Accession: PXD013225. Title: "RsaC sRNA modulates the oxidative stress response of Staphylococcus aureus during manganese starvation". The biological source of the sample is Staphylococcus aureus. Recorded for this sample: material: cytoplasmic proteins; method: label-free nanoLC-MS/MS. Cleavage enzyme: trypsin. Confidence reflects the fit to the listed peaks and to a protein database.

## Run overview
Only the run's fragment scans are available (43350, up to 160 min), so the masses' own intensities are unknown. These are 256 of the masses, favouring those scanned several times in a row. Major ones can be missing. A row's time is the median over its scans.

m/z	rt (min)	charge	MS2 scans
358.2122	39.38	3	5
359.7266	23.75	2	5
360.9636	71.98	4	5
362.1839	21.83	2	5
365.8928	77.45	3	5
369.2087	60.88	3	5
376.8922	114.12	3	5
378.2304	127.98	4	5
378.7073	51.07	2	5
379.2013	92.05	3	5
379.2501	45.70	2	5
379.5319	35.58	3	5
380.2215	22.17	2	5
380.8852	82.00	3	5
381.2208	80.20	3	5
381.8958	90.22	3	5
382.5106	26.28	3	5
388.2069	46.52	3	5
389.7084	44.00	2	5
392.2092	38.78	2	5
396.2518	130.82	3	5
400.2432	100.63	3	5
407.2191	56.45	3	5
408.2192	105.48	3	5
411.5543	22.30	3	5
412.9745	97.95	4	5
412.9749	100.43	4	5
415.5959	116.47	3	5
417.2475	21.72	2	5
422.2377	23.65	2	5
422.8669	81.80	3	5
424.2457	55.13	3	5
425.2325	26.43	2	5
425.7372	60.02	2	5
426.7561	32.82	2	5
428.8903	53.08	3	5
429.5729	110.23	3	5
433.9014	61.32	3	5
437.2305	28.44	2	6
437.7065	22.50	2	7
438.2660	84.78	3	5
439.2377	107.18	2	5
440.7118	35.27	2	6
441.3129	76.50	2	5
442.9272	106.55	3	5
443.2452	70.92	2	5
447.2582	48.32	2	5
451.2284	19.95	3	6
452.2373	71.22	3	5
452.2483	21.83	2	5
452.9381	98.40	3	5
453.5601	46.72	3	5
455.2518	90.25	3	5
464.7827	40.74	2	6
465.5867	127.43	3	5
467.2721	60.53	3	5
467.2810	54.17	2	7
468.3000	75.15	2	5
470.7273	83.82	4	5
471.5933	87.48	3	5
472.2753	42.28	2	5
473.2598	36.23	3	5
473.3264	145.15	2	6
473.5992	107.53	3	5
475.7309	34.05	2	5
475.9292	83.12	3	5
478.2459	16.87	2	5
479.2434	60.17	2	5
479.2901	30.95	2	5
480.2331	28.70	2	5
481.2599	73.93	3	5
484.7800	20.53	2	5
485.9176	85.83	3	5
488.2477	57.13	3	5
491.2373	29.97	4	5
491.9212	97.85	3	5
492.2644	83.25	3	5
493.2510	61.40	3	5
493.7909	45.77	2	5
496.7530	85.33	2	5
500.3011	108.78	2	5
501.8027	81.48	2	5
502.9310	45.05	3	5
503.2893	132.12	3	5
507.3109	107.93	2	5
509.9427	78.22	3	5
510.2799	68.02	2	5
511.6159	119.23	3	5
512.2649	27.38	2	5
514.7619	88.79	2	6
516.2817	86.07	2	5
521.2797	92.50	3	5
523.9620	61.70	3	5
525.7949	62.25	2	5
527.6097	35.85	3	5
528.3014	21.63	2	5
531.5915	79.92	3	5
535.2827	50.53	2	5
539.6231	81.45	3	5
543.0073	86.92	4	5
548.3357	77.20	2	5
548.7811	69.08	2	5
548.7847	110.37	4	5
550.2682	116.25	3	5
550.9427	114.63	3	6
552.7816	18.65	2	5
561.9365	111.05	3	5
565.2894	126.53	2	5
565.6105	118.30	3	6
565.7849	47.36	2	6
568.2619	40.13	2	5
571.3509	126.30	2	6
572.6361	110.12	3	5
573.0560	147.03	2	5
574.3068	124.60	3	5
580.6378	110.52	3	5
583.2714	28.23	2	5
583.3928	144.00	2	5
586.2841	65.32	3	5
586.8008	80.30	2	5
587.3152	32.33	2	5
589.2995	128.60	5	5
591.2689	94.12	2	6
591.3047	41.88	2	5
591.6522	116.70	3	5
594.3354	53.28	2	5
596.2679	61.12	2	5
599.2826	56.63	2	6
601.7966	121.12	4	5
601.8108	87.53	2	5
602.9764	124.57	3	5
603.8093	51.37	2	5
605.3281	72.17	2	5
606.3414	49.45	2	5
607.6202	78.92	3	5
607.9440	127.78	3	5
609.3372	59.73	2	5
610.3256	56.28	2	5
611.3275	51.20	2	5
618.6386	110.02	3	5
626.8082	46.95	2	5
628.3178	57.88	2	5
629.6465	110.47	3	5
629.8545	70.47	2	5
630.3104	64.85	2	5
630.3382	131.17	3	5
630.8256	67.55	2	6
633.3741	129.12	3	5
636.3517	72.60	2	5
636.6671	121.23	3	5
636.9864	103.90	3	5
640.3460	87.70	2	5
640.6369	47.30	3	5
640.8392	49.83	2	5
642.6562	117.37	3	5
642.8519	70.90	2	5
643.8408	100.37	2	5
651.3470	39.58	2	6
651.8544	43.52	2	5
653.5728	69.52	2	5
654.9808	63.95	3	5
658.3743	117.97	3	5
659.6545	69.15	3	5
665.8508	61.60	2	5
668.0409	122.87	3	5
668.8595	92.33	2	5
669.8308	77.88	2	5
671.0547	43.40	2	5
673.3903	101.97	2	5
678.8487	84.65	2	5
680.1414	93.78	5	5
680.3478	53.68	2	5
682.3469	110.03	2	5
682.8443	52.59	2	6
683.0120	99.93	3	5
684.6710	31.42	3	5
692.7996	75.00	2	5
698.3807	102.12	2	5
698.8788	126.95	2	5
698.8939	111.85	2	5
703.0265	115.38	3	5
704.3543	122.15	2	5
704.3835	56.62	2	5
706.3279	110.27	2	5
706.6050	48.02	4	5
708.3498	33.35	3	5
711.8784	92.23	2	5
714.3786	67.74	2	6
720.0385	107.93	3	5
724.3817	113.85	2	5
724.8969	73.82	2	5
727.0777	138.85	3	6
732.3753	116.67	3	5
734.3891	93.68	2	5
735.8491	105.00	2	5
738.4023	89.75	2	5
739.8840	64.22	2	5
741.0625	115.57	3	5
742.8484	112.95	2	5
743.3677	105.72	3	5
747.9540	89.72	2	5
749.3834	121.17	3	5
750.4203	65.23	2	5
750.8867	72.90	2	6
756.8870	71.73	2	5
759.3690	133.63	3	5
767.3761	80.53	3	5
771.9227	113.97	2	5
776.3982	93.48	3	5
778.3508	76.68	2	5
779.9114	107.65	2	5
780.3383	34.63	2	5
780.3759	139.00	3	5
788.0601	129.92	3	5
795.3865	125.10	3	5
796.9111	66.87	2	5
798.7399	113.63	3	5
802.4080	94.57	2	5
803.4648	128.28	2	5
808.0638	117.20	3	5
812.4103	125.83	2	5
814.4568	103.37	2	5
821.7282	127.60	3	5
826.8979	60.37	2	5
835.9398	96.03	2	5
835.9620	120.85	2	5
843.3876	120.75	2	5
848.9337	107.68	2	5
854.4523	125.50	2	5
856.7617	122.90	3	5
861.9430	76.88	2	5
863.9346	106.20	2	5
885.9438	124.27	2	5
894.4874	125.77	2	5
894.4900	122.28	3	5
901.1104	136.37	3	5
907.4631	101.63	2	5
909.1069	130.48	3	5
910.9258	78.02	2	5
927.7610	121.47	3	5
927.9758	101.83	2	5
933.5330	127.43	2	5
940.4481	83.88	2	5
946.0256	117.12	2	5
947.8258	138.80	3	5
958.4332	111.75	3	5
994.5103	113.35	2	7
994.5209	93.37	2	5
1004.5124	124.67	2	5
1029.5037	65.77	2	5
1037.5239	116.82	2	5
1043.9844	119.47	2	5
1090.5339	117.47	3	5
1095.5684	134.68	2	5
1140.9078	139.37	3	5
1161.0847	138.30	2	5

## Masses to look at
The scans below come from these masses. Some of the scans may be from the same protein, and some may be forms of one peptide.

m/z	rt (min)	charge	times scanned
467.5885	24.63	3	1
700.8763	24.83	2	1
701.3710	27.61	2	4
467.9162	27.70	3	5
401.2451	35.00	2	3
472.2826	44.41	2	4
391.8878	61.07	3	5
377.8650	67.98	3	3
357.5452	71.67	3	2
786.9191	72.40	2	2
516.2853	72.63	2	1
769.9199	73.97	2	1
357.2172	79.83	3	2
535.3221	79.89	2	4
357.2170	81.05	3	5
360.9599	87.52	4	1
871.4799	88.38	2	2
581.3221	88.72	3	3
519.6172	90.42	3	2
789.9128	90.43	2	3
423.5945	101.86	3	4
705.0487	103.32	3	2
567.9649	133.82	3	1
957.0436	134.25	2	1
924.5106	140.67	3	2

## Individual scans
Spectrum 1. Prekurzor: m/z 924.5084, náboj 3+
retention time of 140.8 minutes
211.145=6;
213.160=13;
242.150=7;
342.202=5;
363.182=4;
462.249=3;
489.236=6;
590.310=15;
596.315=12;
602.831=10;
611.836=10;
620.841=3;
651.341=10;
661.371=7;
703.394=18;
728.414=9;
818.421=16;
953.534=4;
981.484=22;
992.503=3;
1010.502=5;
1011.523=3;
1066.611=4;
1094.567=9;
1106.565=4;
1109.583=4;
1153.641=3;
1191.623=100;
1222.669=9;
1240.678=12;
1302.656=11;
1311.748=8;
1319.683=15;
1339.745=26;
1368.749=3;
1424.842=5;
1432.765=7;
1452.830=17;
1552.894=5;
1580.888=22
Ions assigned:
363.182 → y(3)
462.249 → y(4)
590.310 → y(6)
703.394 → y(7)
818.421 → y(8)
981.484 → y(9)
1094.567 → y(10)
1191.623 → y(11)
596.315 → y(11)²⁺
1319.683 → y(12)
1432.765 → y(13)
213.160 → b(2)
342.202 → b(3)
728.414 → b(6)
953.534 → b(8)
1066.611 → b(9)
1153.641 → b(10)
1240.678 → b(11)
620.841 → b(11)²⁺
1339.745 → b(12)
1452.830 → b(13)
1580.888 → b(14)
1302.656 → y(12)-NH3
651.341 → y(12)-H2O²⁺
1222.669 → b(11)-H2O
611.836 → b(11)-H2O²⁺
661.371 → b(12)-H2O²⁺
1311.748 → a(12)
1424.842 → a(13)
1552.894 → a(14)
211.145 → int(PL)
242.150 → int(QL)
489.236 → int(PLYD)
First choice: LVEMVRPQLSSVIQPLYDIGAVGMR (probable)

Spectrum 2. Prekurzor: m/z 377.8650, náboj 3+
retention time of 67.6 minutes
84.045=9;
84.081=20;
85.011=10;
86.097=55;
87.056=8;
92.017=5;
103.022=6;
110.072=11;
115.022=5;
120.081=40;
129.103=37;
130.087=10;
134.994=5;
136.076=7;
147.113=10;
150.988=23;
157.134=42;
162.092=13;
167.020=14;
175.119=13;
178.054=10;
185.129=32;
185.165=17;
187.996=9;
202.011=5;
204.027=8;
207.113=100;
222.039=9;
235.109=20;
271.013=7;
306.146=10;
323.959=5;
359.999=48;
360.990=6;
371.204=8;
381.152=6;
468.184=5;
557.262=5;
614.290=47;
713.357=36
Ions assigned:
147.113 → y(1)
371.204 → y(3)
557.262 → y(5)
614.290 → y(6)
713.357 → y(7)
235.109 → b(2)
306.146 → b(3)
129.103 → y(1)-H2O
130.087 → y(1)-NH3
207.113 → a(2)
157.134 → int(AL-CO)
185.129 → int(AL)
381.152 → int(GGEH)
84.045 → E-H2O immonium
84.081 → K-NH3 immonium
86.097 → L/I immonium
110.072 → H immonium
120.081 → F immonium
First choice: SFALVGGEHSK (confident)

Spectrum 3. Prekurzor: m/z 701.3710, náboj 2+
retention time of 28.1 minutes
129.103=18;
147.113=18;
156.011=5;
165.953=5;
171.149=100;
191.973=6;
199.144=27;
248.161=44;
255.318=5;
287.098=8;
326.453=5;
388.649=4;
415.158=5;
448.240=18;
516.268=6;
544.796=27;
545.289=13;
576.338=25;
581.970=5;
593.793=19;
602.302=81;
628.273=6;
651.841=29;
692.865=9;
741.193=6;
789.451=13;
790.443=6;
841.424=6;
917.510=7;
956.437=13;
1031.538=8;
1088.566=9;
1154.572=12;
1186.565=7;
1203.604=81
Ions assigned:
147.113 → y(1)
248.161 → y(2)
448.240 → y(4)
576.338 → y(5)
789.451 → y(7)
917.510 → y(8)
1031.538 → y(9)
516.268 → y(9)²⁺
1088.566 → y(10)
544.796 → y(10)²⁺
1203.604 → y(11)
602.302 → y(11)²⁺
651.841 → y(12)²⁺
199.144 → b(2)
1154.572 → b(11)
129.103 → y(1)-H2O
1186.565 → y(11)-NH3
593.793 → y(11)-NH3²⁺
171.149 → a(2)
692.865 → parent-NH3²⁺
287.098 → int(N(+0.98)GN)
415.158 → int(N(+0.98)GNQ)
First choice: VVN(+0.98)GNQNVKAETK (confident)

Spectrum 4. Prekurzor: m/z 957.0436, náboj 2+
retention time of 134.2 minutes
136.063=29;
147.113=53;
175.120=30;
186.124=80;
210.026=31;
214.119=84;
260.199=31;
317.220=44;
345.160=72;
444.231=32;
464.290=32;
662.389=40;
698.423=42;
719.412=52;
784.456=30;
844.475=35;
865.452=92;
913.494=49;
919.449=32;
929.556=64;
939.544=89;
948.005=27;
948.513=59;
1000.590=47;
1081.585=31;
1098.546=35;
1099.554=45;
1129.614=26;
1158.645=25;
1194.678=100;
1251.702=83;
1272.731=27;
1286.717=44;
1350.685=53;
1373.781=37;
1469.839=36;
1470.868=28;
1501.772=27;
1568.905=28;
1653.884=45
Ions assigned:
147.113 → y(1)
260.199 → y(2)
317.220 → y(3)
464.290 → y(4)
662.389 → y(6)
719.412 → y(7)
1000.590 → y(10)
1129.614 → y(11)
1469.839 → y(14)
1568.905 → y(15)
214.119 → b(2)
345.160 → b(3)
444.231 → b(4)
784.456 → b(7)
913.494 → b(8)
1081.585 → b(10)
1194.678 → b(11)
1251.702 → b(12)
1653.884 → b(16)
186.124 → a(2)
948.513 → parent-NH3²⁺
First choice: NVMVALREPALGPTFGIK (probable)

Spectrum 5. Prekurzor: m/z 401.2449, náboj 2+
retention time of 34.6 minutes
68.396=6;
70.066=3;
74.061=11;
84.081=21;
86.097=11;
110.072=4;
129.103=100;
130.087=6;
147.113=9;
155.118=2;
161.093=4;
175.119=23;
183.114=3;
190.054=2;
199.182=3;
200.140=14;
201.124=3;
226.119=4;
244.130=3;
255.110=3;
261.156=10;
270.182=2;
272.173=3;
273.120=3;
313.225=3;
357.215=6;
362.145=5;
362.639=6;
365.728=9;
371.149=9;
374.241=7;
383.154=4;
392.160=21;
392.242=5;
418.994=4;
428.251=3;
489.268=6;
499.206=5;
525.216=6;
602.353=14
Ions assigned:
147.113 → y(1)
261.156 → y(2)
374.241 → y(3)
489.268 → y(4)
602.353 → y(5)
365.728 → y(6)²⁺
200.140 → b(2)
313.225 → b(3)
428.251 → b(4)
129.103 → y(1)-H2O
130.087 → y(1)-NH3
244.130 → y(2)-NH3
357.215 → y(3)-NH3
183.114 → b(2)-NH3
392.242 → parent-H2O²⁺
84.081 → K-NH3 immonium
86.097 → L/I immonium
First choice: AKIDINK (confident)

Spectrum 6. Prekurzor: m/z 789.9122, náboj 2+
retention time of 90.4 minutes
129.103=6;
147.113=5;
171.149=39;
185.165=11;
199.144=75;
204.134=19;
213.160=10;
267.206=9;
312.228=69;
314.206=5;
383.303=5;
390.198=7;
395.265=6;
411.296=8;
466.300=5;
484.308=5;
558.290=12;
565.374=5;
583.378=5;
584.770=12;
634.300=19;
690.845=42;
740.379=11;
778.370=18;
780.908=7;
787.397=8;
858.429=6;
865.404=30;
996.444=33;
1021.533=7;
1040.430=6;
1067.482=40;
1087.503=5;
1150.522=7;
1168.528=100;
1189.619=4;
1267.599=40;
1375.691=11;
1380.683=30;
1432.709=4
Ions assigned: none made
First choice: none found

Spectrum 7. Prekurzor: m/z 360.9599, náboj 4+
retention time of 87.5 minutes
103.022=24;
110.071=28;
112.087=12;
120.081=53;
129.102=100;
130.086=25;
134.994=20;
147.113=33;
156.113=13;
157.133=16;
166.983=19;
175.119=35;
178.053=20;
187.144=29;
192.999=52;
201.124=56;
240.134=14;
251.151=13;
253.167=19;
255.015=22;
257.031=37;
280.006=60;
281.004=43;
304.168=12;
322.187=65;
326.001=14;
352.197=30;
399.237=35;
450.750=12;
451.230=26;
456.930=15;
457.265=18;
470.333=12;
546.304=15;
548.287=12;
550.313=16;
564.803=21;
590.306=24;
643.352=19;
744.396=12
Ions assigned:
147.113 → y(1)
546.304 → y(4)
643.352 → y(5)
744.396 → y(6)
550.313 → y(9)²⁺
129.102 → y(1)-H2O
130.086 → y(1)-NH3
201.124 → a(2)
112.087 → R-NH3 immonium
First choice: IDINKITPRENK (probable)

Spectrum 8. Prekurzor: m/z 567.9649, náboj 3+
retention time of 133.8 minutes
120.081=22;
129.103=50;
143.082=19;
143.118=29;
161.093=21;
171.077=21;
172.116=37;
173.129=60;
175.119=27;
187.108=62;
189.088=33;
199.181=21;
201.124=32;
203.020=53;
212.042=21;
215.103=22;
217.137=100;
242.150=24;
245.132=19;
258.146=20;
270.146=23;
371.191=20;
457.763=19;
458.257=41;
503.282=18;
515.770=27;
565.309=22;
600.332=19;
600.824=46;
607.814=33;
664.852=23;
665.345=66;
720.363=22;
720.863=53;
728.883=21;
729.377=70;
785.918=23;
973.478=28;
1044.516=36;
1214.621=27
Ions assigned:
503.282 → y(4)
973.478 → y(8)
1044.516 → y(9)
1214.621 → y(11)
607.814 → y(11)²⁺
189.088 → b(2)
129.103 → y(1)-H2O
171.077 → b(2)-H2O
270.146 → b(3)-H2O
371.191 → b(4)-H2O
161.093 → a(2)
242.150 → int(GLA)
258.146 → int(TVG)
120.081 → F immonium
First choice: STVTVGLADAFHELNK (probable)

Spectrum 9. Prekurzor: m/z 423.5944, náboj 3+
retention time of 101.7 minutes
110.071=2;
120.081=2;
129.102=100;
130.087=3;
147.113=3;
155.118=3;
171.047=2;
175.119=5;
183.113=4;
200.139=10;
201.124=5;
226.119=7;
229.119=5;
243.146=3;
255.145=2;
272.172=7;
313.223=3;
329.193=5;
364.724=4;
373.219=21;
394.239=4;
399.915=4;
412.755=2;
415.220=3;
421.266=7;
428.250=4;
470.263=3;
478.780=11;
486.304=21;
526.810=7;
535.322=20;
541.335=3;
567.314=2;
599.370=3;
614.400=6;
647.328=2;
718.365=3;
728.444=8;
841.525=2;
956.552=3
Relative to scan 5, this peptide measures about 467.29 Da heavier. Recurring here: scan 5's b(2), b(3) and b(4). Shifted by that mass, divided by the ion's charge: scan 5's y(1) to 614.400 (y(5) here), y(2) to 728.444 (y(6) here), y(3) to 841.525 (y(7) here), y(4) to 956.552 (y(8) here), y(6)²⁺ to 599.370 (y(10)²⁺ here).
Ions assigned:
175.119 → y(1)
272.172 → y(2)
373.219 → y(3)
486.304 → y(4)
614.400 → y(5)
728.444 → y(6)
364.724 → y(6)²⁺
841.525 → y(7)
421.266 → y(7)²⁺
956.552 → y(8)
478.780 → y(8)²⁺
535.322 → y(9)²⁺
599.370 → y(10)²⁺
399.915 → y(10)³⁺
200.139 → b(2)
313.223 → b(3)
428.250 → b(4)
541.335 → b(5)
255.145 → y(2)-NH3
412.755 → y(7)-NH3²⁺
470.263 → y(8)-NH3²⁺
526.810 → y(9)-NH3²⁺
183.113 → b(2)-NH3
201.124 → int(ID-CO)
229.119 → int(ID)
243.146 → int(NK)
First choice: AKIDINKITPR (confident)

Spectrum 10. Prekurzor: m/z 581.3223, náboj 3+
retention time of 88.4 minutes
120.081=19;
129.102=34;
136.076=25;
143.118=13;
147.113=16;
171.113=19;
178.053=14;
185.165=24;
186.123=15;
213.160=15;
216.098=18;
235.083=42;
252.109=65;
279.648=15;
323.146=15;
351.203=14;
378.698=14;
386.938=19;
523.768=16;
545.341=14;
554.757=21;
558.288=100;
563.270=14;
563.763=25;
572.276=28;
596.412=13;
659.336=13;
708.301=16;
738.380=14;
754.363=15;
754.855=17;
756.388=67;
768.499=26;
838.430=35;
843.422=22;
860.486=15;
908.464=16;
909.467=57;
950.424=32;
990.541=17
Ions assigned:
147.113 → y(1)
558.288 → y(6)
279.648 → y(6)²⁺
659.336 → y(7)
756.388 → y(8)
378.698 → y(8)²⁺
843.422 → y(9)
186.123 → b(2)
596.412 → b(6)
768.499 → b(8)
129.102 → y(1)-H2O
738.380 → y(8)-H2O
First choice: GKVVLVTAMSPTPAGEGK (probable)

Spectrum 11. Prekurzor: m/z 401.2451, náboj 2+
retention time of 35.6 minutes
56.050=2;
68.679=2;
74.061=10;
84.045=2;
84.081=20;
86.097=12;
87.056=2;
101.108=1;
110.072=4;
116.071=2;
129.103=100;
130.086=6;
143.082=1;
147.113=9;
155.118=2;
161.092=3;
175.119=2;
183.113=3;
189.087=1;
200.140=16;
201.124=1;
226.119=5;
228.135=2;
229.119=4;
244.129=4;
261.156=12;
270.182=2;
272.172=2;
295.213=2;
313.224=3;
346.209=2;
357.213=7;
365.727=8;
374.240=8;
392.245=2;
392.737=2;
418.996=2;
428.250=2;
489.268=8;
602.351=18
The same precursor as scan 5. The peaks in common include scan 5's b(3), b(4), y(1), y(2), y(3), y(4), y(5) and y(6)²⁺.
Ions assigned:
147.113 → y(1)
261.156 → y(2)
374.240 → y(3)
489.268 → y(4)
602.351 → y(5)
365.727 → y(6)²⁺
200.140 → b(2)
313.224 → b(3)
428.250 → b(4)
129.103 → y(1)-H2O
130.086 → y(1)-NH3
244.129 → y(2)-NH3
357.213 → y(3)-NH3
183.113 → b(2)-NH3
295.213 → b(3)-H2O
392.245 → parent-H2O²⁺
392.737 → parent-NH3²⁺
201.124 → int(ID-CO)
228.135 → int(IN)
229.119 → int(ID)
84.081 → K-NH3 immonium
86.097 → L/I immonium
87.056 → N immonium
101.108 → K immonium
First choice: AKIDINK (confident)

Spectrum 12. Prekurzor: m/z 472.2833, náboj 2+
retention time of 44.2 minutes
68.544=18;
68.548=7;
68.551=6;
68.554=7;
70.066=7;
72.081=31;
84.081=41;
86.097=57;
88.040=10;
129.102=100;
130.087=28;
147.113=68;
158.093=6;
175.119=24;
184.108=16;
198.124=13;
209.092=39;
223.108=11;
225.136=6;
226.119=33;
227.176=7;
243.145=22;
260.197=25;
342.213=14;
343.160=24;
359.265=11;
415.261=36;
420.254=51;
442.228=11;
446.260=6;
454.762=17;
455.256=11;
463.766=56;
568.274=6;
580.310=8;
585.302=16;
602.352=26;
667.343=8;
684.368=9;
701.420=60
Ions assigned:
147.113 → y(1)
260.197 → y(2)
359.265 → y(3)
602.352 → y(5)
701.420 → y(6)
415.261 → y(7)²⁺
243.145 → b(2)
342.213 → b(3)
585.302 → b(5)
684.368 → b(6)
129.102 → y(1)-H2O
130.087 → y(1)-NH3
225.136 → b(2)-H2O
226.119 → b(2)-NH3
568.274 → b(5)-NH3
667.343 → b(6)-NH3
463.766 → parent-NH3²⁺
343.160 → int(VNE)
442.228 → int(VNEV)
72.081 → V immonium
84.081 → K-NH3 immonium
86.097 → L/I immonium
First choice: NKVNEVIK (confident)

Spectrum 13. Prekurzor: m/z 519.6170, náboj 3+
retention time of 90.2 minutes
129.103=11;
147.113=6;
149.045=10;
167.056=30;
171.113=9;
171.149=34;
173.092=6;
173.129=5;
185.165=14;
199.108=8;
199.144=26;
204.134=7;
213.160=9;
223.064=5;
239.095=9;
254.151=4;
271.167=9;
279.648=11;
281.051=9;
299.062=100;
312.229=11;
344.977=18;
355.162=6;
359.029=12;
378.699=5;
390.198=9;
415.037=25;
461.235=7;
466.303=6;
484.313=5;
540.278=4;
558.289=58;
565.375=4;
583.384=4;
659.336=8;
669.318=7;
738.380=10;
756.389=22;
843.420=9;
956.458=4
Against scan 10, the neutral mass is about 185.12 Da lighter. Recurring here: scan 10's y(1), y(6), y(6)²⁺, y(7), y(8), y(8)²⁺ and y(9). Shifted by that mass: that scan's b(8) to 583.384 (b(6) here).
Ions assigned:
147.113 → y(1)
204.134 → y(2)
390.198 → y(4)
461.235 → y(5)
558.289 → y(6)
279.648 → y(6)²⁺
659.336 → y(7)
756.389 → y(8)
378.699 → y(8)²⁺
843.420 → y(9)
199.144 → b(2)
312.229 → b(3)
583.384 → b(6)
129.103 → y(1)-H2O
540.278 → y(6)-H2O
738.380 → y(8)-H2O
956.458 → y(10)-H2O
565.375 → b(6)-H2O
171.149 → a(2)
171.113 → int(PT-CO)
173.092 → int(TA)
185.165 → int(VL-CO)
199.108 → int(PT)
213.160 → int(VL)
355.162 → int(PAGE)
First choice: VVLVTAMSPTPAGEGK (confident)

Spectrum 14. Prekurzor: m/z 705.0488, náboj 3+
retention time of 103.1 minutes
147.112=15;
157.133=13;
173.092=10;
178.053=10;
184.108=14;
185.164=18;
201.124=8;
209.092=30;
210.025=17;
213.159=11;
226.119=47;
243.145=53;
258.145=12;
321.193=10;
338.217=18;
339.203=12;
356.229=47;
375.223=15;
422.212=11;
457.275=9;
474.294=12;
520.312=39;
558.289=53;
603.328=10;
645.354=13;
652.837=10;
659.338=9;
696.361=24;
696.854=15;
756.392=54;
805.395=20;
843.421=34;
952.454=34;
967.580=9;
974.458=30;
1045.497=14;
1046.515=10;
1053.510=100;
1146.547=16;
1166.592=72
Compared with scan 10, the neutral mass is about 371.18 Da heavier. Recurring here: that scan's y(1), y(6), y(7), y(8) and y(9). Moved by the same mass: that scan's b(6) to 967.580 (b(9) here).
Ions assigned:
147.112 → y(1)
558.289 → y(6)
659.338 → y(7)
756.392 → y(8)
843.421 → y(9)
422.212 → y(9)²⁺
974.458 → y(10)
1045.497 → y(11)
1146.547 → y(12)
967.580 → b(9)
226.119 → int(PAG)
First choice: ENKGKVVLVTAMSPTPAGEGK (probable)

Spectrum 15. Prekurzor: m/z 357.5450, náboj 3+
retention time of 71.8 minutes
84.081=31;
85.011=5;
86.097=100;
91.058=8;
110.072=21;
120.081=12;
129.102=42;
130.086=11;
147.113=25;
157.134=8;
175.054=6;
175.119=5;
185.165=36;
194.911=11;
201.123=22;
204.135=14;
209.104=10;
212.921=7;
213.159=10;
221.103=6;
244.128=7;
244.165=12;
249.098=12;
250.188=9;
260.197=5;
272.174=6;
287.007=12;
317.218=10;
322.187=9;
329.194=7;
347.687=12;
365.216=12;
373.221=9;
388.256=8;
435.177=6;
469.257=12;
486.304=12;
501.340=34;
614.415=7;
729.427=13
Compared with scan 9, the neutral mass is about 198.15 Da lighter. Recurring here: that scan's y(1), y(2), y(3) and y(4).
Ions assigned:
175.119 → y(1)
272.174 → y(2)
373.221 → y(3)
486.304 → y(4)
729.427 → y(6)
365.216 → y(6)²⁺
201.123 → a(2)
84.081 → K-NH3 immonium
86.097 → L/I immonium
First choice: IDIN(+0.98)KITPR (likely)

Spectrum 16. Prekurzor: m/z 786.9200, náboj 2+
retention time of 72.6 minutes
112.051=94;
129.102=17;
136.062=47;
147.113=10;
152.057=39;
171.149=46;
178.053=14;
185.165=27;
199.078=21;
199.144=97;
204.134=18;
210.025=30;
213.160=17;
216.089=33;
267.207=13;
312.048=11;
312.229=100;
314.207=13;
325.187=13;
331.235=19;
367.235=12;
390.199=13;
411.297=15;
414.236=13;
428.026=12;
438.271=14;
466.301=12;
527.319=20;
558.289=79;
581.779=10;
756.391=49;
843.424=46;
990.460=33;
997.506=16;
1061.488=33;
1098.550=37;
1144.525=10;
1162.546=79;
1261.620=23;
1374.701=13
Against scan 13, the neutral mass is about 16.00 Da heavier. Recurring here: that scan's b(2), b(3), y(1), y(2), y(4), y(6), y(8) and y(9).
Ions assigned:
147.113 → y(1)
204.134 → y(2)
390.199 → y(4)
558.289 → y(6)
756.391 → y(8)
843.424 → y(9)
990.460 → y(10)
1061.488 → y(11)
1162.546 → y(12)
581.779 → y(12)²⁺
1261.620 → y(13)
1374.701 → y(14)
199.144 → b(2)
312.229 → b(3)
411.297 → b(4)
129.102 → y(1)-H2O
1098.550 → y(12)-CH4SO
1144.525 → y(12)-H2O
171.149 → a(2)
185.165 → int(VL-CO)
213.160 → int(VL)
314.207 → int(LVT)
First choice: VVLVTAM(+15.99)SPTPAGEGK (confident)

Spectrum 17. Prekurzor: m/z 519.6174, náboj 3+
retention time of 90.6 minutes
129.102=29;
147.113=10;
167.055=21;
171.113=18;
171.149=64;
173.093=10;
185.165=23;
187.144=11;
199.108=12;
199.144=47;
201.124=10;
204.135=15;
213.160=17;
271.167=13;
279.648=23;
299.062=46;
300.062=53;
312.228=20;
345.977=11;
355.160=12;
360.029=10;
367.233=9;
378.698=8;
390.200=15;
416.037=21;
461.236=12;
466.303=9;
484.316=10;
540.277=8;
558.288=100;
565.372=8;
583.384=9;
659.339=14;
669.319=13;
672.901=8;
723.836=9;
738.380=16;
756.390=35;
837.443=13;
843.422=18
The same precursor as scan 13 and at about the same time. Recurring here: that scan's y(4), y(5), y(6), y(6)²⁺, y(7), y(8), y(8)²⁺ and y(9).
Ions assigned:
147.113 → y(1)
204.135 → y(2)
390.200 → y(4)
461.236 → y(5)
558.288 → y(6)
279.648 → y(6)²⁺
659.339 → y(7)
756.390 → y(8)
378.698 → y(8)²⁺
843.422 → y(9)
199.144 → b(2)
312.228 → b(3)
583.384 → b(6)
129.102 → y(1)-H2O
540.277 → y(6)-H2O
738.380 → y(8)-H2O
565.372 → b(6)-H2O
171.149 → a(2)
171.113 → int(PT-CO)
173.093 → int(TA)
185.165 → int(VL-CO)
199.108 → int(PT)
201.124 → int(VT)
213.160 → int(VL)
355.160 → int(PAGE)
First choice: VVLVTAMSPTPAGEGK (confident)

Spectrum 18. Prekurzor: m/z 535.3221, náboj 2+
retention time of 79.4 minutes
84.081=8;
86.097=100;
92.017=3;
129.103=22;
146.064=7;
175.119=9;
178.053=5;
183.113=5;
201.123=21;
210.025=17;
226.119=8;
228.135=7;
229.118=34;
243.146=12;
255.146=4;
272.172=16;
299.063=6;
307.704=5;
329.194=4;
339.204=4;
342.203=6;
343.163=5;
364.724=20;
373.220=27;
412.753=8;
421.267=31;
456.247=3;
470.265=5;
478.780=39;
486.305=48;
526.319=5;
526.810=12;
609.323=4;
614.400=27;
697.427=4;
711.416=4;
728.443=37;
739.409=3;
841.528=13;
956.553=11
Against scan 9, the neutral mass is about 199.13 Da lighter. Recurring here: that scan's y(4), y(5), y(6), y(6)²⁺, y(7), y(7)²⁺, y(8) and y(8)²⁺. Shifted by that mass: scan 9's b(4) to 229.118 (b(2) here), b(5) to 342.203 (b(3) here).
Ions assigned:
175.119 → y(1)
272.172 → y(2)
373.220 → y(3)
486.305 → y(4)
614.400 → y(5)
307.704 → y(5)²⁺
728.443 → y(6)
364.724 → y(6)²⁺
841.528 → y(7)
421.267 → y(7)²⁺
956.553 → y(8)
478.780 → y(8)²⁺
229.118 → b(2)
342.203 → b(3)
456.247 → b(4)
697.427 → b(6)
255.146 → y(2)-NH3
711.416 → y(6)-NH3
412.753 → y(7)-NH3²⁺
470.265 → y(8)-NH3²⁺
201.123 → a(2)
526.319 → parent-H2O²⁺
526.810 → parent-NH3²⁺
228.135 → int(IN)
243.146 → int(NK)
343.163 → int(DIN)
84.081 → K-NH3 immonium
86.097 → L/I immonium
First choice: IDINKITPR (confident)

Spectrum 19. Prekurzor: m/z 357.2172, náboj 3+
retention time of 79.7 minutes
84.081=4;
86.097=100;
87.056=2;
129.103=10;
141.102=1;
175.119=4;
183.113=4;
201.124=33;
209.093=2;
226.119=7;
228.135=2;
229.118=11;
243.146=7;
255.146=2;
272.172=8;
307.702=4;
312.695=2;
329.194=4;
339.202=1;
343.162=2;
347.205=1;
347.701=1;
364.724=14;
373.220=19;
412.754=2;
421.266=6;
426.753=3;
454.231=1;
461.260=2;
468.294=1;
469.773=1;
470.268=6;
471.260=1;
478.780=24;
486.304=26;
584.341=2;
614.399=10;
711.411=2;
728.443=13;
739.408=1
The same neutral mass as scan 18, in a different charge state and at about the same time. Recurring here: that scan's y(3), y(4), y(5), y(5)²⁺, y(6), y(6)²⁺, y(7)²⁺ and y(8)²⁺.
Ions assigned:
175.119 → y(1)
272.172 → y(2)
373.220 → y(3)
486.304 → y(4)
614.399 → y(5)
307.702 → y(5)²⁺
728.443 → y(6)
364.724 → y(6)²⁺
421.266 → y(7)²⁺
478.780 → y(8)²⁺
229.118 → b(2)
584.341 → b(5)
255.146 → y(2)-NH3
468.294 → y(4)-H2O
711.411 → y(6)-NH3
412.754 → y(7)-NH3²⁺
469.773 → y(8)-H2O²⁺
470.268 → y(8)-NH3²⁺
201.124 → a(2)
228.135 → int(IN)
243.146 → int(NK)
343.162 → int(DIN)
471.260 → int(DINK)
84.081 → K-NH3 immonium
86.097 → L/I immonium
87.056 → N immonium
First choice: IDINKITPR (confident)

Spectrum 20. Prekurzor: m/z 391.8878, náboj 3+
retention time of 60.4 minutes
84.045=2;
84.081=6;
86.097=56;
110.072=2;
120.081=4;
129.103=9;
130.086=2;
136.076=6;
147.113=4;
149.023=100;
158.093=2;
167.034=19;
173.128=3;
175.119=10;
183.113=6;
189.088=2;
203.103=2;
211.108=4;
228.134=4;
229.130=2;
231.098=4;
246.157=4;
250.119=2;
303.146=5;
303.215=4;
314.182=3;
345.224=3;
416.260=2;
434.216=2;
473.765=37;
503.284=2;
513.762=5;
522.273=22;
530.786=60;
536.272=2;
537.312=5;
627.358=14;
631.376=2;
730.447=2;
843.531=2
Ions assigned:
175.119 → y(1)
246.157 → y(2)
345.224 → y(3)
416.260 → y(4)
627.358 → y(6)
314.182 → y(6)²⁺
473.765 → y(8)²⁺
530.786 → y(9)²⁺
228.134 → b(2)
158.093 → y(1)-NH3
229.130 → y(2)-NH3
522.273 → y(9)-NH3²⁺
211.108 → b(2)-NH3
434.216 → int(NYR)
86.097 → L/I immonium
136.076 → Y immonium
First choice: LNYRPNAVAR (confident)

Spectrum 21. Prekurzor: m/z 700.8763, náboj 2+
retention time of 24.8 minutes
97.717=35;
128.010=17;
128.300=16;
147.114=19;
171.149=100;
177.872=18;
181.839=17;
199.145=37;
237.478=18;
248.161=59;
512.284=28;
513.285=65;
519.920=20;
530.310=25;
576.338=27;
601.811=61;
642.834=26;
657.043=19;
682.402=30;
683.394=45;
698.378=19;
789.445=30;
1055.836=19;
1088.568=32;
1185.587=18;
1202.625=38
Compared with scan 3, this peptide measures about 0.99 Da lighter. The peaks in common include that scan's b(2), y(1), y(2), y(5), y(7) and y(10). Moved by the same mass, divided by the ion's charge: that scan's y(11) to 1202.625, y(11)²⁺ to 601.811.
Ions assigned:
147.114 → y(1)
248.161 → y(2)
576.338 → y(5)
789.445 → y(7)
1088.568 → y(10)
1202.625 → y(11)
601.811 → y(11)²⁺
199.145 → b(2)
1185.587 → y(11)-NH3
642.834 → y(12)-NH3²⁺
171.149 → a(2)
First choice: VVNGNQNVKAETK (confident)

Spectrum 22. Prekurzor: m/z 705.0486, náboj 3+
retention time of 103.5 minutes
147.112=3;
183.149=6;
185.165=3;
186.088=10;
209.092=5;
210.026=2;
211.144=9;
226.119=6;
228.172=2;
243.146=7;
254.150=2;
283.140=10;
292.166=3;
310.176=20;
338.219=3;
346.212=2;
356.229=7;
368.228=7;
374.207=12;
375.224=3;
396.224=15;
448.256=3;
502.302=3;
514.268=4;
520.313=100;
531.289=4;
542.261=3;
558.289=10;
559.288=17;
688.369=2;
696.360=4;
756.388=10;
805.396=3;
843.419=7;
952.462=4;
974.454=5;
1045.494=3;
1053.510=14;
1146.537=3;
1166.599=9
Same precursor as scan 14 and at about the same time. Shared peaks include scan 14's y(1), y(6), y(8), y(9), y(10), y(11) and y(12).
Ions assigned:
147.112 → y(1)
558.289 → y(6)
756.388 → y(8)
843.419 → y(9)
974.454 → y(10)
1045.494 → y(11)
1146.537 → y(12)
First choice: ENKGKVVLVTAMSPTPAGEGK (probable)

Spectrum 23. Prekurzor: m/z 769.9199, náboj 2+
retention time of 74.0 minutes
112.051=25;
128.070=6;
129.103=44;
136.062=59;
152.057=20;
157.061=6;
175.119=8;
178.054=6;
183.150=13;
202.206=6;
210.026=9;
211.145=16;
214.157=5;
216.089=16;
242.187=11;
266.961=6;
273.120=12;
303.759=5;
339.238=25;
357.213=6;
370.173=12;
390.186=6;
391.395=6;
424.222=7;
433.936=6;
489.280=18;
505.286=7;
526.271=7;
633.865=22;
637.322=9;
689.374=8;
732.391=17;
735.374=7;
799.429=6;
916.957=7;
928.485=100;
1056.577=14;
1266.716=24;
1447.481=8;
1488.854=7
Ions assigned:
175.119 → y(1)
489.280 → y(4)
928.485 → y(8)
1056.577 → y(9)
1266.716 → y(11)
633.865 → y(11)²⁺
273.120 → b(3)
370.173 → b(4)
689.374 → y(12)-NH3²⁺
339.238 → int(PLK)
First choice: GSQPLKPLNDSNLR (probable)

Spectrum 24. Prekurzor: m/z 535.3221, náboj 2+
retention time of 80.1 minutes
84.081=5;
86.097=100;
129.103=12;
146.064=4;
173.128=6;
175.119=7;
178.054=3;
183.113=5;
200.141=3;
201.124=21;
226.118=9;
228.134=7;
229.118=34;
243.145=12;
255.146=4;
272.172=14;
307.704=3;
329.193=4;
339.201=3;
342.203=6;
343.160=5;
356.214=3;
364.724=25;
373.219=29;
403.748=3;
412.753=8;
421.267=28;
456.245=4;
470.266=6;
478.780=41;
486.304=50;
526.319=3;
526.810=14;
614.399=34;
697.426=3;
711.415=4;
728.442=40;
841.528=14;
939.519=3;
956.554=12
Same precursor as scan 18. Recurring here: scan 18's y(5), y(5)²⁺, y(6), y(6)²⁺, y(7), y(7)²⁺, y(8) and y(8)²⁺.
Ions assigned:
175.119 → y(1)
272.172 → y(2)
373.219 → y(3)
486.304 → y(4)
614.399 → y(5)
307.704 → y(5)²⁺
728.442 → y(6)
364.724 → y(6)²⁺
841.528 → y(7)
421.267 → y(7)²⁺
956.554 → y(8)
478.780 → y(8)²⁺
229.118 → b(2)
342.203 → b(3)
456.245 → b(4)
697.426 → b(6)
255.146 → y(2)-NH3
711.415 → y(6)-NH3
356.214 → y(6)-NH3²⁺
412.753 → y(7)-NH3²⁺
939.519 → y(8)-NH3
470.266 → y(8)-NH3²⁺
201.124 → a(2)
526.319 → parent-H2O²⁺
526.810 → parent-NH3²⁺
200.141 → int(IN-CO)
228.134 → int(IN)
243.145 → int(NK)
343.160 → int(DIN)
84.081 → K-NH3 immonium
86.097 → L/I immonium
First choice: IDINKITPR (confident)

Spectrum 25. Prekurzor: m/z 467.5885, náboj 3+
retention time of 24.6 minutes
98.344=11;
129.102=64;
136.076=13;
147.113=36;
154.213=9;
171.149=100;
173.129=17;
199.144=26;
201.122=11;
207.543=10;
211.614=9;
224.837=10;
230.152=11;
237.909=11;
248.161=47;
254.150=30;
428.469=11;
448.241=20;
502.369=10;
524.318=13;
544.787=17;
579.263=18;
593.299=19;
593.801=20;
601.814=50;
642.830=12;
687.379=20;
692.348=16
Same neutral mass as scan 21, in a different charge state and at about the same time. Shared peaks include that scan's b(2), y(1), y(2) and y(11)²⁺.
Ions assigned:
147.113 → y(1)
248.161 → y(2)
448.241 → y(4)
544.787 → y(10)²⁺
601.814 → y(11)²⁺
199.144 → b(2)
129.102 → y(1)-H2O
230.152 → y(2)-H2O
593.299 → y(11)-NH3²⁺
642.830 → y(12)-NH3²⁺
171.149 → a(2)
593.801 → y(11)-NH3²⁺ isotope
First choice: VVNGNQNVKAETK (probable)

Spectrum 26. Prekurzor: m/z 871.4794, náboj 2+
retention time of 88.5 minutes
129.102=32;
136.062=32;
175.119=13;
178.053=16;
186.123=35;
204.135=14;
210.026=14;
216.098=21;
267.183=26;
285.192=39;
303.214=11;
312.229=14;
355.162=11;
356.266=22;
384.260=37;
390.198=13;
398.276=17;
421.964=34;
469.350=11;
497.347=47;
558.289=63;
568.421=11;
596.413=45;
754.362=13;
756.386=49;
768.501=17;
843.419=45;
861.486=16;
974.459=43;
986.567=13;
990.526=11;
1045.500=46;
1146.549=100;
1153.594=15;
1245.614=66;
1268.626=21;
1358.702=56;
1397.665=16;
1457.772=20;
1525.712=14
Same neutral mass as scan 10, in a different charge state and at about the same time. Recurring here: that scan's b(2), b(6), b(8), y(6), y(8) and y(9).
Ions assigned:
204.135 → y(2)
390.198 → y(4)
558.289 → y(6)
756.386 → y(8)
843.419 → y(9)
974.459 → y(10)
1045.500 → y(11)
1146.549 → y(12)
1245.614 → y(13)
1358.702 → y(14)
1457.772 → y(15)
186.123 → b(2)
285.192 → b(3)
384.260 → b(4)
497.347 → b(5)
596.413 → b(6)
768.501 → b(8)
986.567 → b(10)
129.102 → y(1)-H2O
267.183 → b(3)-H2O
356.266 → a(4)
469.350 → a(5)
568.421 → a(6)
312.229 → int(VVL)
355.162 → int(PAGE)
First choice: GKVVLVTAMSPTPAGEGK (confident)

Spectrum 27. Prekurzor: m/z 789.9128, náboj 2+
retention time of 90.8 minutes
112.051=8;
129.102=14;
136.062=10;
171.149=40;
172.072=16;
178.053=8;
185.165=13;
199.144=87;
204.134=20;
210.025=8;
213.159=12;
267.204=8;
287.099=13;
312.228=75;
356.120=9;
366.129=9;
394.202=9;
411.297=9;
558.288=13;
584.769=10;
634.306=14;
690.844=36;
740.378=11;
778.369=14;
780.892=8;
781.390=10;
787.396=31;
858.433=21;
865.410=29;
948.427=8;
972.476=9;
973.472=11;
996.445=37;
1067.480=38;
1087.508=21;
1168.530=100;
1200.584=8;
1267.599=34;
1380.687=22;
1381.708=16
Compared with scan 17, the neutral mass is about 21.98 Da heavier. Recurring here: that scan's b(2), b(3) and y(2). Moved by the same mass: scan 17's y(8) to 778.369, y(9) to 865.410.
Ions assigned:
204.134 → y(2)
778.369 → y(8)
865.410 → y(9)
996.445 → y(10)
1067.480 → y(11)
1168.530 → y(12)
584.769 → y(12)²⁺
1267.599 → y(13)
634.306 → y(13)²⁺
1380.687 → y(14)
690.844 → y(14)²⁺
740.378 → y(15)²⁺
199.144 → b(2)
312.228 → b(3)
411.297 → b(4)
129.102 → y(1)-H2O
171.149 → a(2)
185.165 → int(VL-CO)
213.159 → int(VL)
First choice: VVLVTAMSPTPAGEGK + a sodium ion in place of a proton (+21.982 Da) (site open) (probable)

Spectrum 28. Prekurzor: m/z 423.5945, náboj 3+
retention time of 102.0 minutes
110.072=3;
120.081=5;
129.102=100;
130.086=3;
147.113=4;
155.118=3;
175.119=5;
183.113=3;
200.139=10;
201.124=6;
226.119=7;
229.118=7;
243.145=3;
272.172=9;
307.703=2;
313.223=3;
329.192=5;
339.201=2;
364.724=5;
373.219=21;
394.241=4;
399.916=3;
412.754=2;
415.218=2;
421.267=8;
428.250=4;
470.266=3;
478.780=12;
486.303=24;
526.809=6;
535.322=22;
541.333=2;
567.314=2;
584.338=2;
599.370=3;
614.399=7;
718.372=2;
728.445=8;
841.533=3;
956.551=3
The same precursor as scan 9 and at about the same time. Shared peaks include that scan's y(6)²⁺, y(7), y(7)²⁺, y(8), y(8)²⁺, y(9)²⁺, y(10)²⁺ and y(10)³⁺.
Ions assigned:
175.119 → y(1)
272.172 → y(2)
373.219 → y(3)
486.303 → y(4)
614.399 → y(5)
307.703 → y(5)²⁺
728.445 → y(6)
364.724 → y(6)²⁺
841.533 → y(7)
421.267 → y(7)²⁺
956.551 → y(8)
478.780 → y(8)²⁺
535.322 → y(9)²⁺
599.370 → y(10)²⁺
399.916 → y(10)³⁺
200.139 → b(2)
313.223 → b(3)
428.250 → b(4)
541.333 → b(5)
412.754 → y(7)-NH3²⁺
470.266 → y(8)-NH3²⁺
526.809 → y(9)-NH3²⁺
183.113 → b(2)-NH3
201.124 → int(ID-CO)
229.118 → int(ID)
243.145 → int(NK)
First choice: AKIDINKITPR (confident)

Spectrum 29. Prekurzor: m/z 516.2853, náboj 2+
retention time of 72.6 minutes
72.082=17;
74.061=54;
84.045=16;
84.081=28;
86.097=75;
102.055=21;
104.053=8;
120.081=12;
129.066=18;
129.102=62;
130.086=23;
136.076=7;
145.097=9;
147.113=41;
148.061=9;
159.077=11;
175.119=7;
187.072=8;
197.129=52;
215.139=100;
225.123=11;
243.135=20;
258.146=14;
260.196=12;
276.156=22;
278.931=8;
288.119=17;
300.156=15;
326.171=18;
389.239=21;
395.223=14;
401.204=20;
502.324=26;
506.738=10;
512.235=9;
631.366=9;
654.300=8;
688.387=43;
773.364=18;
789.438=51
Ions assigned:
147.113 → y(1)
276.156 → y(2)
389.239 → y(3)
502.324 → y(4)
631.366 → y(5)
688.387 → y(6)
789.438 → y(7)
395.223 → y(7)²⁺
243.135 → b(2)
401.204 → b(4)
129.102 → y(1)-H2O
130.086 → y(1)-NH3
258.146 → y(2)-H2O
225.123 → b(2)-H2O
326.171 → b(3)-H2O
512.235 → b(5)-H2O
102.055 → a(1)
215.139 → a(2)
159.077 → int(TG)
187.072 → int(GE)
288.119 → int(TGE)
300.156 → int(GEL)
74.061 → T immonium
84.045 → E-H2O immonium
84.081 → K-NH3 immonium
86.097 → L/I immonium
First choice: EITGELIEK (confident)

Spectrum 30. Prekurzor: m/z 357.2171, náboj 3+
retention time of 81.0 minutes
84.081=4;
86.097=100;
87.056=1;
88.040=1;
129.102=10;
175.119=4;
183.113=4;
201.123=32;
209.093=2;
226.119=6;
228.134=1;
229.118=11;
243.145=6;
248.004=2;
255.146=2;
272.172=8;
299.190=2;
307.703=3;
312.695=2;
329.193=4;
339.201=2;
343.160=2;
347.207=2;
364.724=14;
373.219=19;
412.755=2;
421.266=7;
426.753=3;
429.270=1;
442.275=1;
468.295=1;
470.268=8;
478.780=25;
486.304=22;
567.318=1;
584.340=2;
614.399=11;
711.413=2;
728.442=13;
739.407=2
Same neutral mass as scan 18, in a different charge state, but 2 min later. The peaks in common include that scan's y(3), y(4), y(5), y(5)²⁺, y(6), y(6)²⁺, y(7)²⁺ and y(8)²⁺.
Ions assigned:
175.119 → y(1)
272.172 → y(2)
373.219 → y(3)
486.304 → y(4)
614.399 → y(5)
307.703 → y(5)²⁺
728.442 → y(6)
364.724 → y(6)²⁺
421.266 → y(7)²⁺
478.780 → y(8)²⁺
229.118 → b(2)
584.340 → b(5)
255.146 → y(2)-NH3
468.295 → y(4)-H2O
299.190 → y(5)-NH3²⁺
711.413 → y(6)-NH3
412.755 → y(7)-NH3²⁺
470.268 → y(8)-NH3²⁺
567.318 → b(5)-NH3
201.123 → a(2)
228.134 → int(IN)
243.145 → int(NK)
343.160 → int(DIN)
84.081 → K-NH3 immonium
86.097 → L/I immonium
87.056 → N immonium
88.040 → D immonium
First choice: IDINKITPR (confident)

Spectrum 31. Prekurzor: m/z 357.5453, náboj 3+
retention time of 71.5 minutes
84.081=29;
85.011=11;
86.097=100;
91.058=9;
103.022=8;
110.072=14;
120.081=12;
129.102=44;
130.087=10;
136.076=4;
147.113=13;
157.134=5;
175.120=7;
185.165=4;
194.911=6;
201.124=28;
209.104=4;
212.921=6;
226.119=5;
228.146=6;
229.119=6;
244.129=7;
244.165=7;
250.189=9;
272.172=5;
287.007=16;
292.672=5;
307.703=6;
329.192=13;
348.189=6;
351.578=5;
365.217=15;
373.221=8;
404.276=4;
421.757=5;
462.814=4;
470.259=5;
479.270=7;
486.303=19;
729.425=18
Relative to scan 19, the neutral mass is about 0.98 Da heavier. Recurring here: that scan's b(2), y(1), y(2), y(3), y(4) and y(5)²⁺. Shifted by that mass, divided by the ion's charge: scan 19's y(6) to 729.425, y(6)²⁺ to 365.217, y(7)²⁺ to 421.757, y(8)²⁺ to 479.270.
Ions assigned:
175.120 → y(1)
272.172 → y(2)
373.221 → y(3)
486.303 → y(4)
307.703 → y(5)²⁺
729.425 → y(6)
365.217 → y(6)²⁺
421.757 → y(7)²⁺
479.270 → y(8)²⁺
229.119 → b(2)
201.124 → a(2)
244.129 → int(N(+0.98)K)
84.081 → K-NH3 immonium
86.097 → L/I immonium
First choice: IDIN(+0.98)KITPR (confident)

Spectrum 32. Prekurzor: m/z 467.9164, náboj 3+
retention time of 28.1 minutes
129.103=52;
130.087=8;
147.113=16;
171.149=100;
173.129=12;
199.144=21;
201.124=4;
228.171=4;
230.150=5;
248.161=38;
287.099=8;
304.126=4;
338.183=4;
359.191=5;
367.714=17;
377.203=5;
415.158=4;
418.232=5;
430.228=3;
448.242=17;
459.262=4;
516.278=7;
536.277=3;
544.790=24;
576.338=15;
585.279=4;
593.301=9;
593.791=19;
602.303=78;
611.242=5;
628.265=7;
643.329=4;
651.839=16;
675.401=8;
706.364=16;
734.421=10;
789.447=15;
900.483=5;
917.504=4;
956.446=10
The same neutral mass as scan 3, in a different charge state and at about the same time. Shared peaks include scan 3's y(4), y(5), y(7), y(8), y(9)²⁺, y(10)²⁺, y(11)²⁺ and y(12)²⁺.
Ions assigned:
147.113 → y(1)
248.161 → y(2)
377.203 → y(3)
448.242 → y(4)
576.338 → y(5)
675.401 → y(6)
789.447 → y(7)
917.504 → y(8)
459.262 → y(8)²⁺
516.278 → y(9)²⁺
544.790 → y(10)²⁺
602.303 → y(11)²⁺
651.839 → y(12)²⁺
199.144 → b(2)
129.103 → y(1)-H2O
130.087 → y(1)-NH3
230.150 → y(2)-H2O
359.191 → y(3)-H2O
430.228 → y(4)-H2O
900.483 → y(8)-NH3
536.277 → y(10)-NH3²⁺
593.301 → y(11)-H2O²⁺
593.791 → y(11)-NH3²⁺
643.329 → y(12)-NH3²⁺
171.149 → a(2)
228.171 → int(VK)
287.099 → int(N(+0.98)GN)
415.158 → int(N(+0.98)GNQ)
First choice: VVN(+0.98)GNQNVKAETK (confident)

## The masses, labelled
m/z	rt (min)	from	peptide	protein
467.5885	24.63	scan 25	VVNGNQNVKAETK	ccpA
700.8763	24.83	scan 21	VVNGNQNVKAETK	ccpA
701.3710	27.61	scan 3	VVN(+0.98)GNQNVKAETK	ccpA
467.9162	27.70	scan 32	VVN(+0.98)GNQNVKAETK	ccpA
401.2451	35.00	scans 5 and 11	AKIDINK	fhs
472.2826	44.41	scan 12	NKVNEVIK	ccpA
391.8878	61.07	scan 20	LNYRPNAVAR	ccpA
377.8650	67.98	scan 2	SFALVGGEHSK	ccpA
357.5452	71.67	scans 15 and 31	IDIN(+0.98)KITPR	fhs
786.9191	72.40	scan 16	VVLVTAM(+15.99)SPTPAGEGK	fhs
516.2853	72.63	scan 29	EITGELIEK	ccpA
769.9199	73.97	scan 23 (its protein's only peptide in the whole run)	GSQPLKPLNDSNLR	Inositol monophosphatase (A0AAE8TK93) (rests on one peptide)
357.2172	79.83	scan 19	IDINKITPR	fhs
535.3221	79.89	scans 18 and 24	IDINKITPR	fhs
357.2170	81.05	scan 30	IDINKITPR	fhs
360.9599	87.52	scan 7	IDINKITPRENK	fhs
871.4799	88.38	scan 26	GKVVLVTAMSPTPAGEGK	fhs
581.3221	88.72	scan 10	GKVVLVTAMSPTPAGEGK	fhs
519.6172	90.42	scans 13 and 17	VVLVTAMSPTPAGEGK	fhs
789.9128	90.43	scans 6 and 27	VVLVTAMSPTPAGEGK + a sodium ion in place of a proton (+21.982 Da) (site open)	fhs
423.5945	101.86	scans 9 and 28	AKIDINKITPR	fhs
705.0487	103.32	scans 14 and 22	ENKGKVVLVTAMSPTPAGEGK	fhs
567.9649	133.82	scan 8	STVTVGLADAFHELNK	fhs
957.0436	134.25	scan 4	NVMVALREPALGPTFGIK	fhs
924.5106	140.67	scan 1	LVEMVRPQLSSVIQPLYDIGAVGMR	ccpA

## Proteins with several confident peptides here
- Scans 1, 2, 3, 12, 20, 21, 25, 29 and 32: 6 peptides of Catabolite control protein A (ccpA, P67655). These scans cover residues 22-42, 44-53, 167-175, 179-189 and 276-300 of its 329 residues.
- Scans 4, 5, 7, 8, 9, 10, 11, 13, 14, 16, 17, 18, 19, 22, 24, 26, 27, 28, 30 and 31: 9 peptides of Formate--tetrahydrofolate ligase (fhs, Q99TD2). These scans cover residues 40-105 of its 555 residues. Scan 15 may belong here too.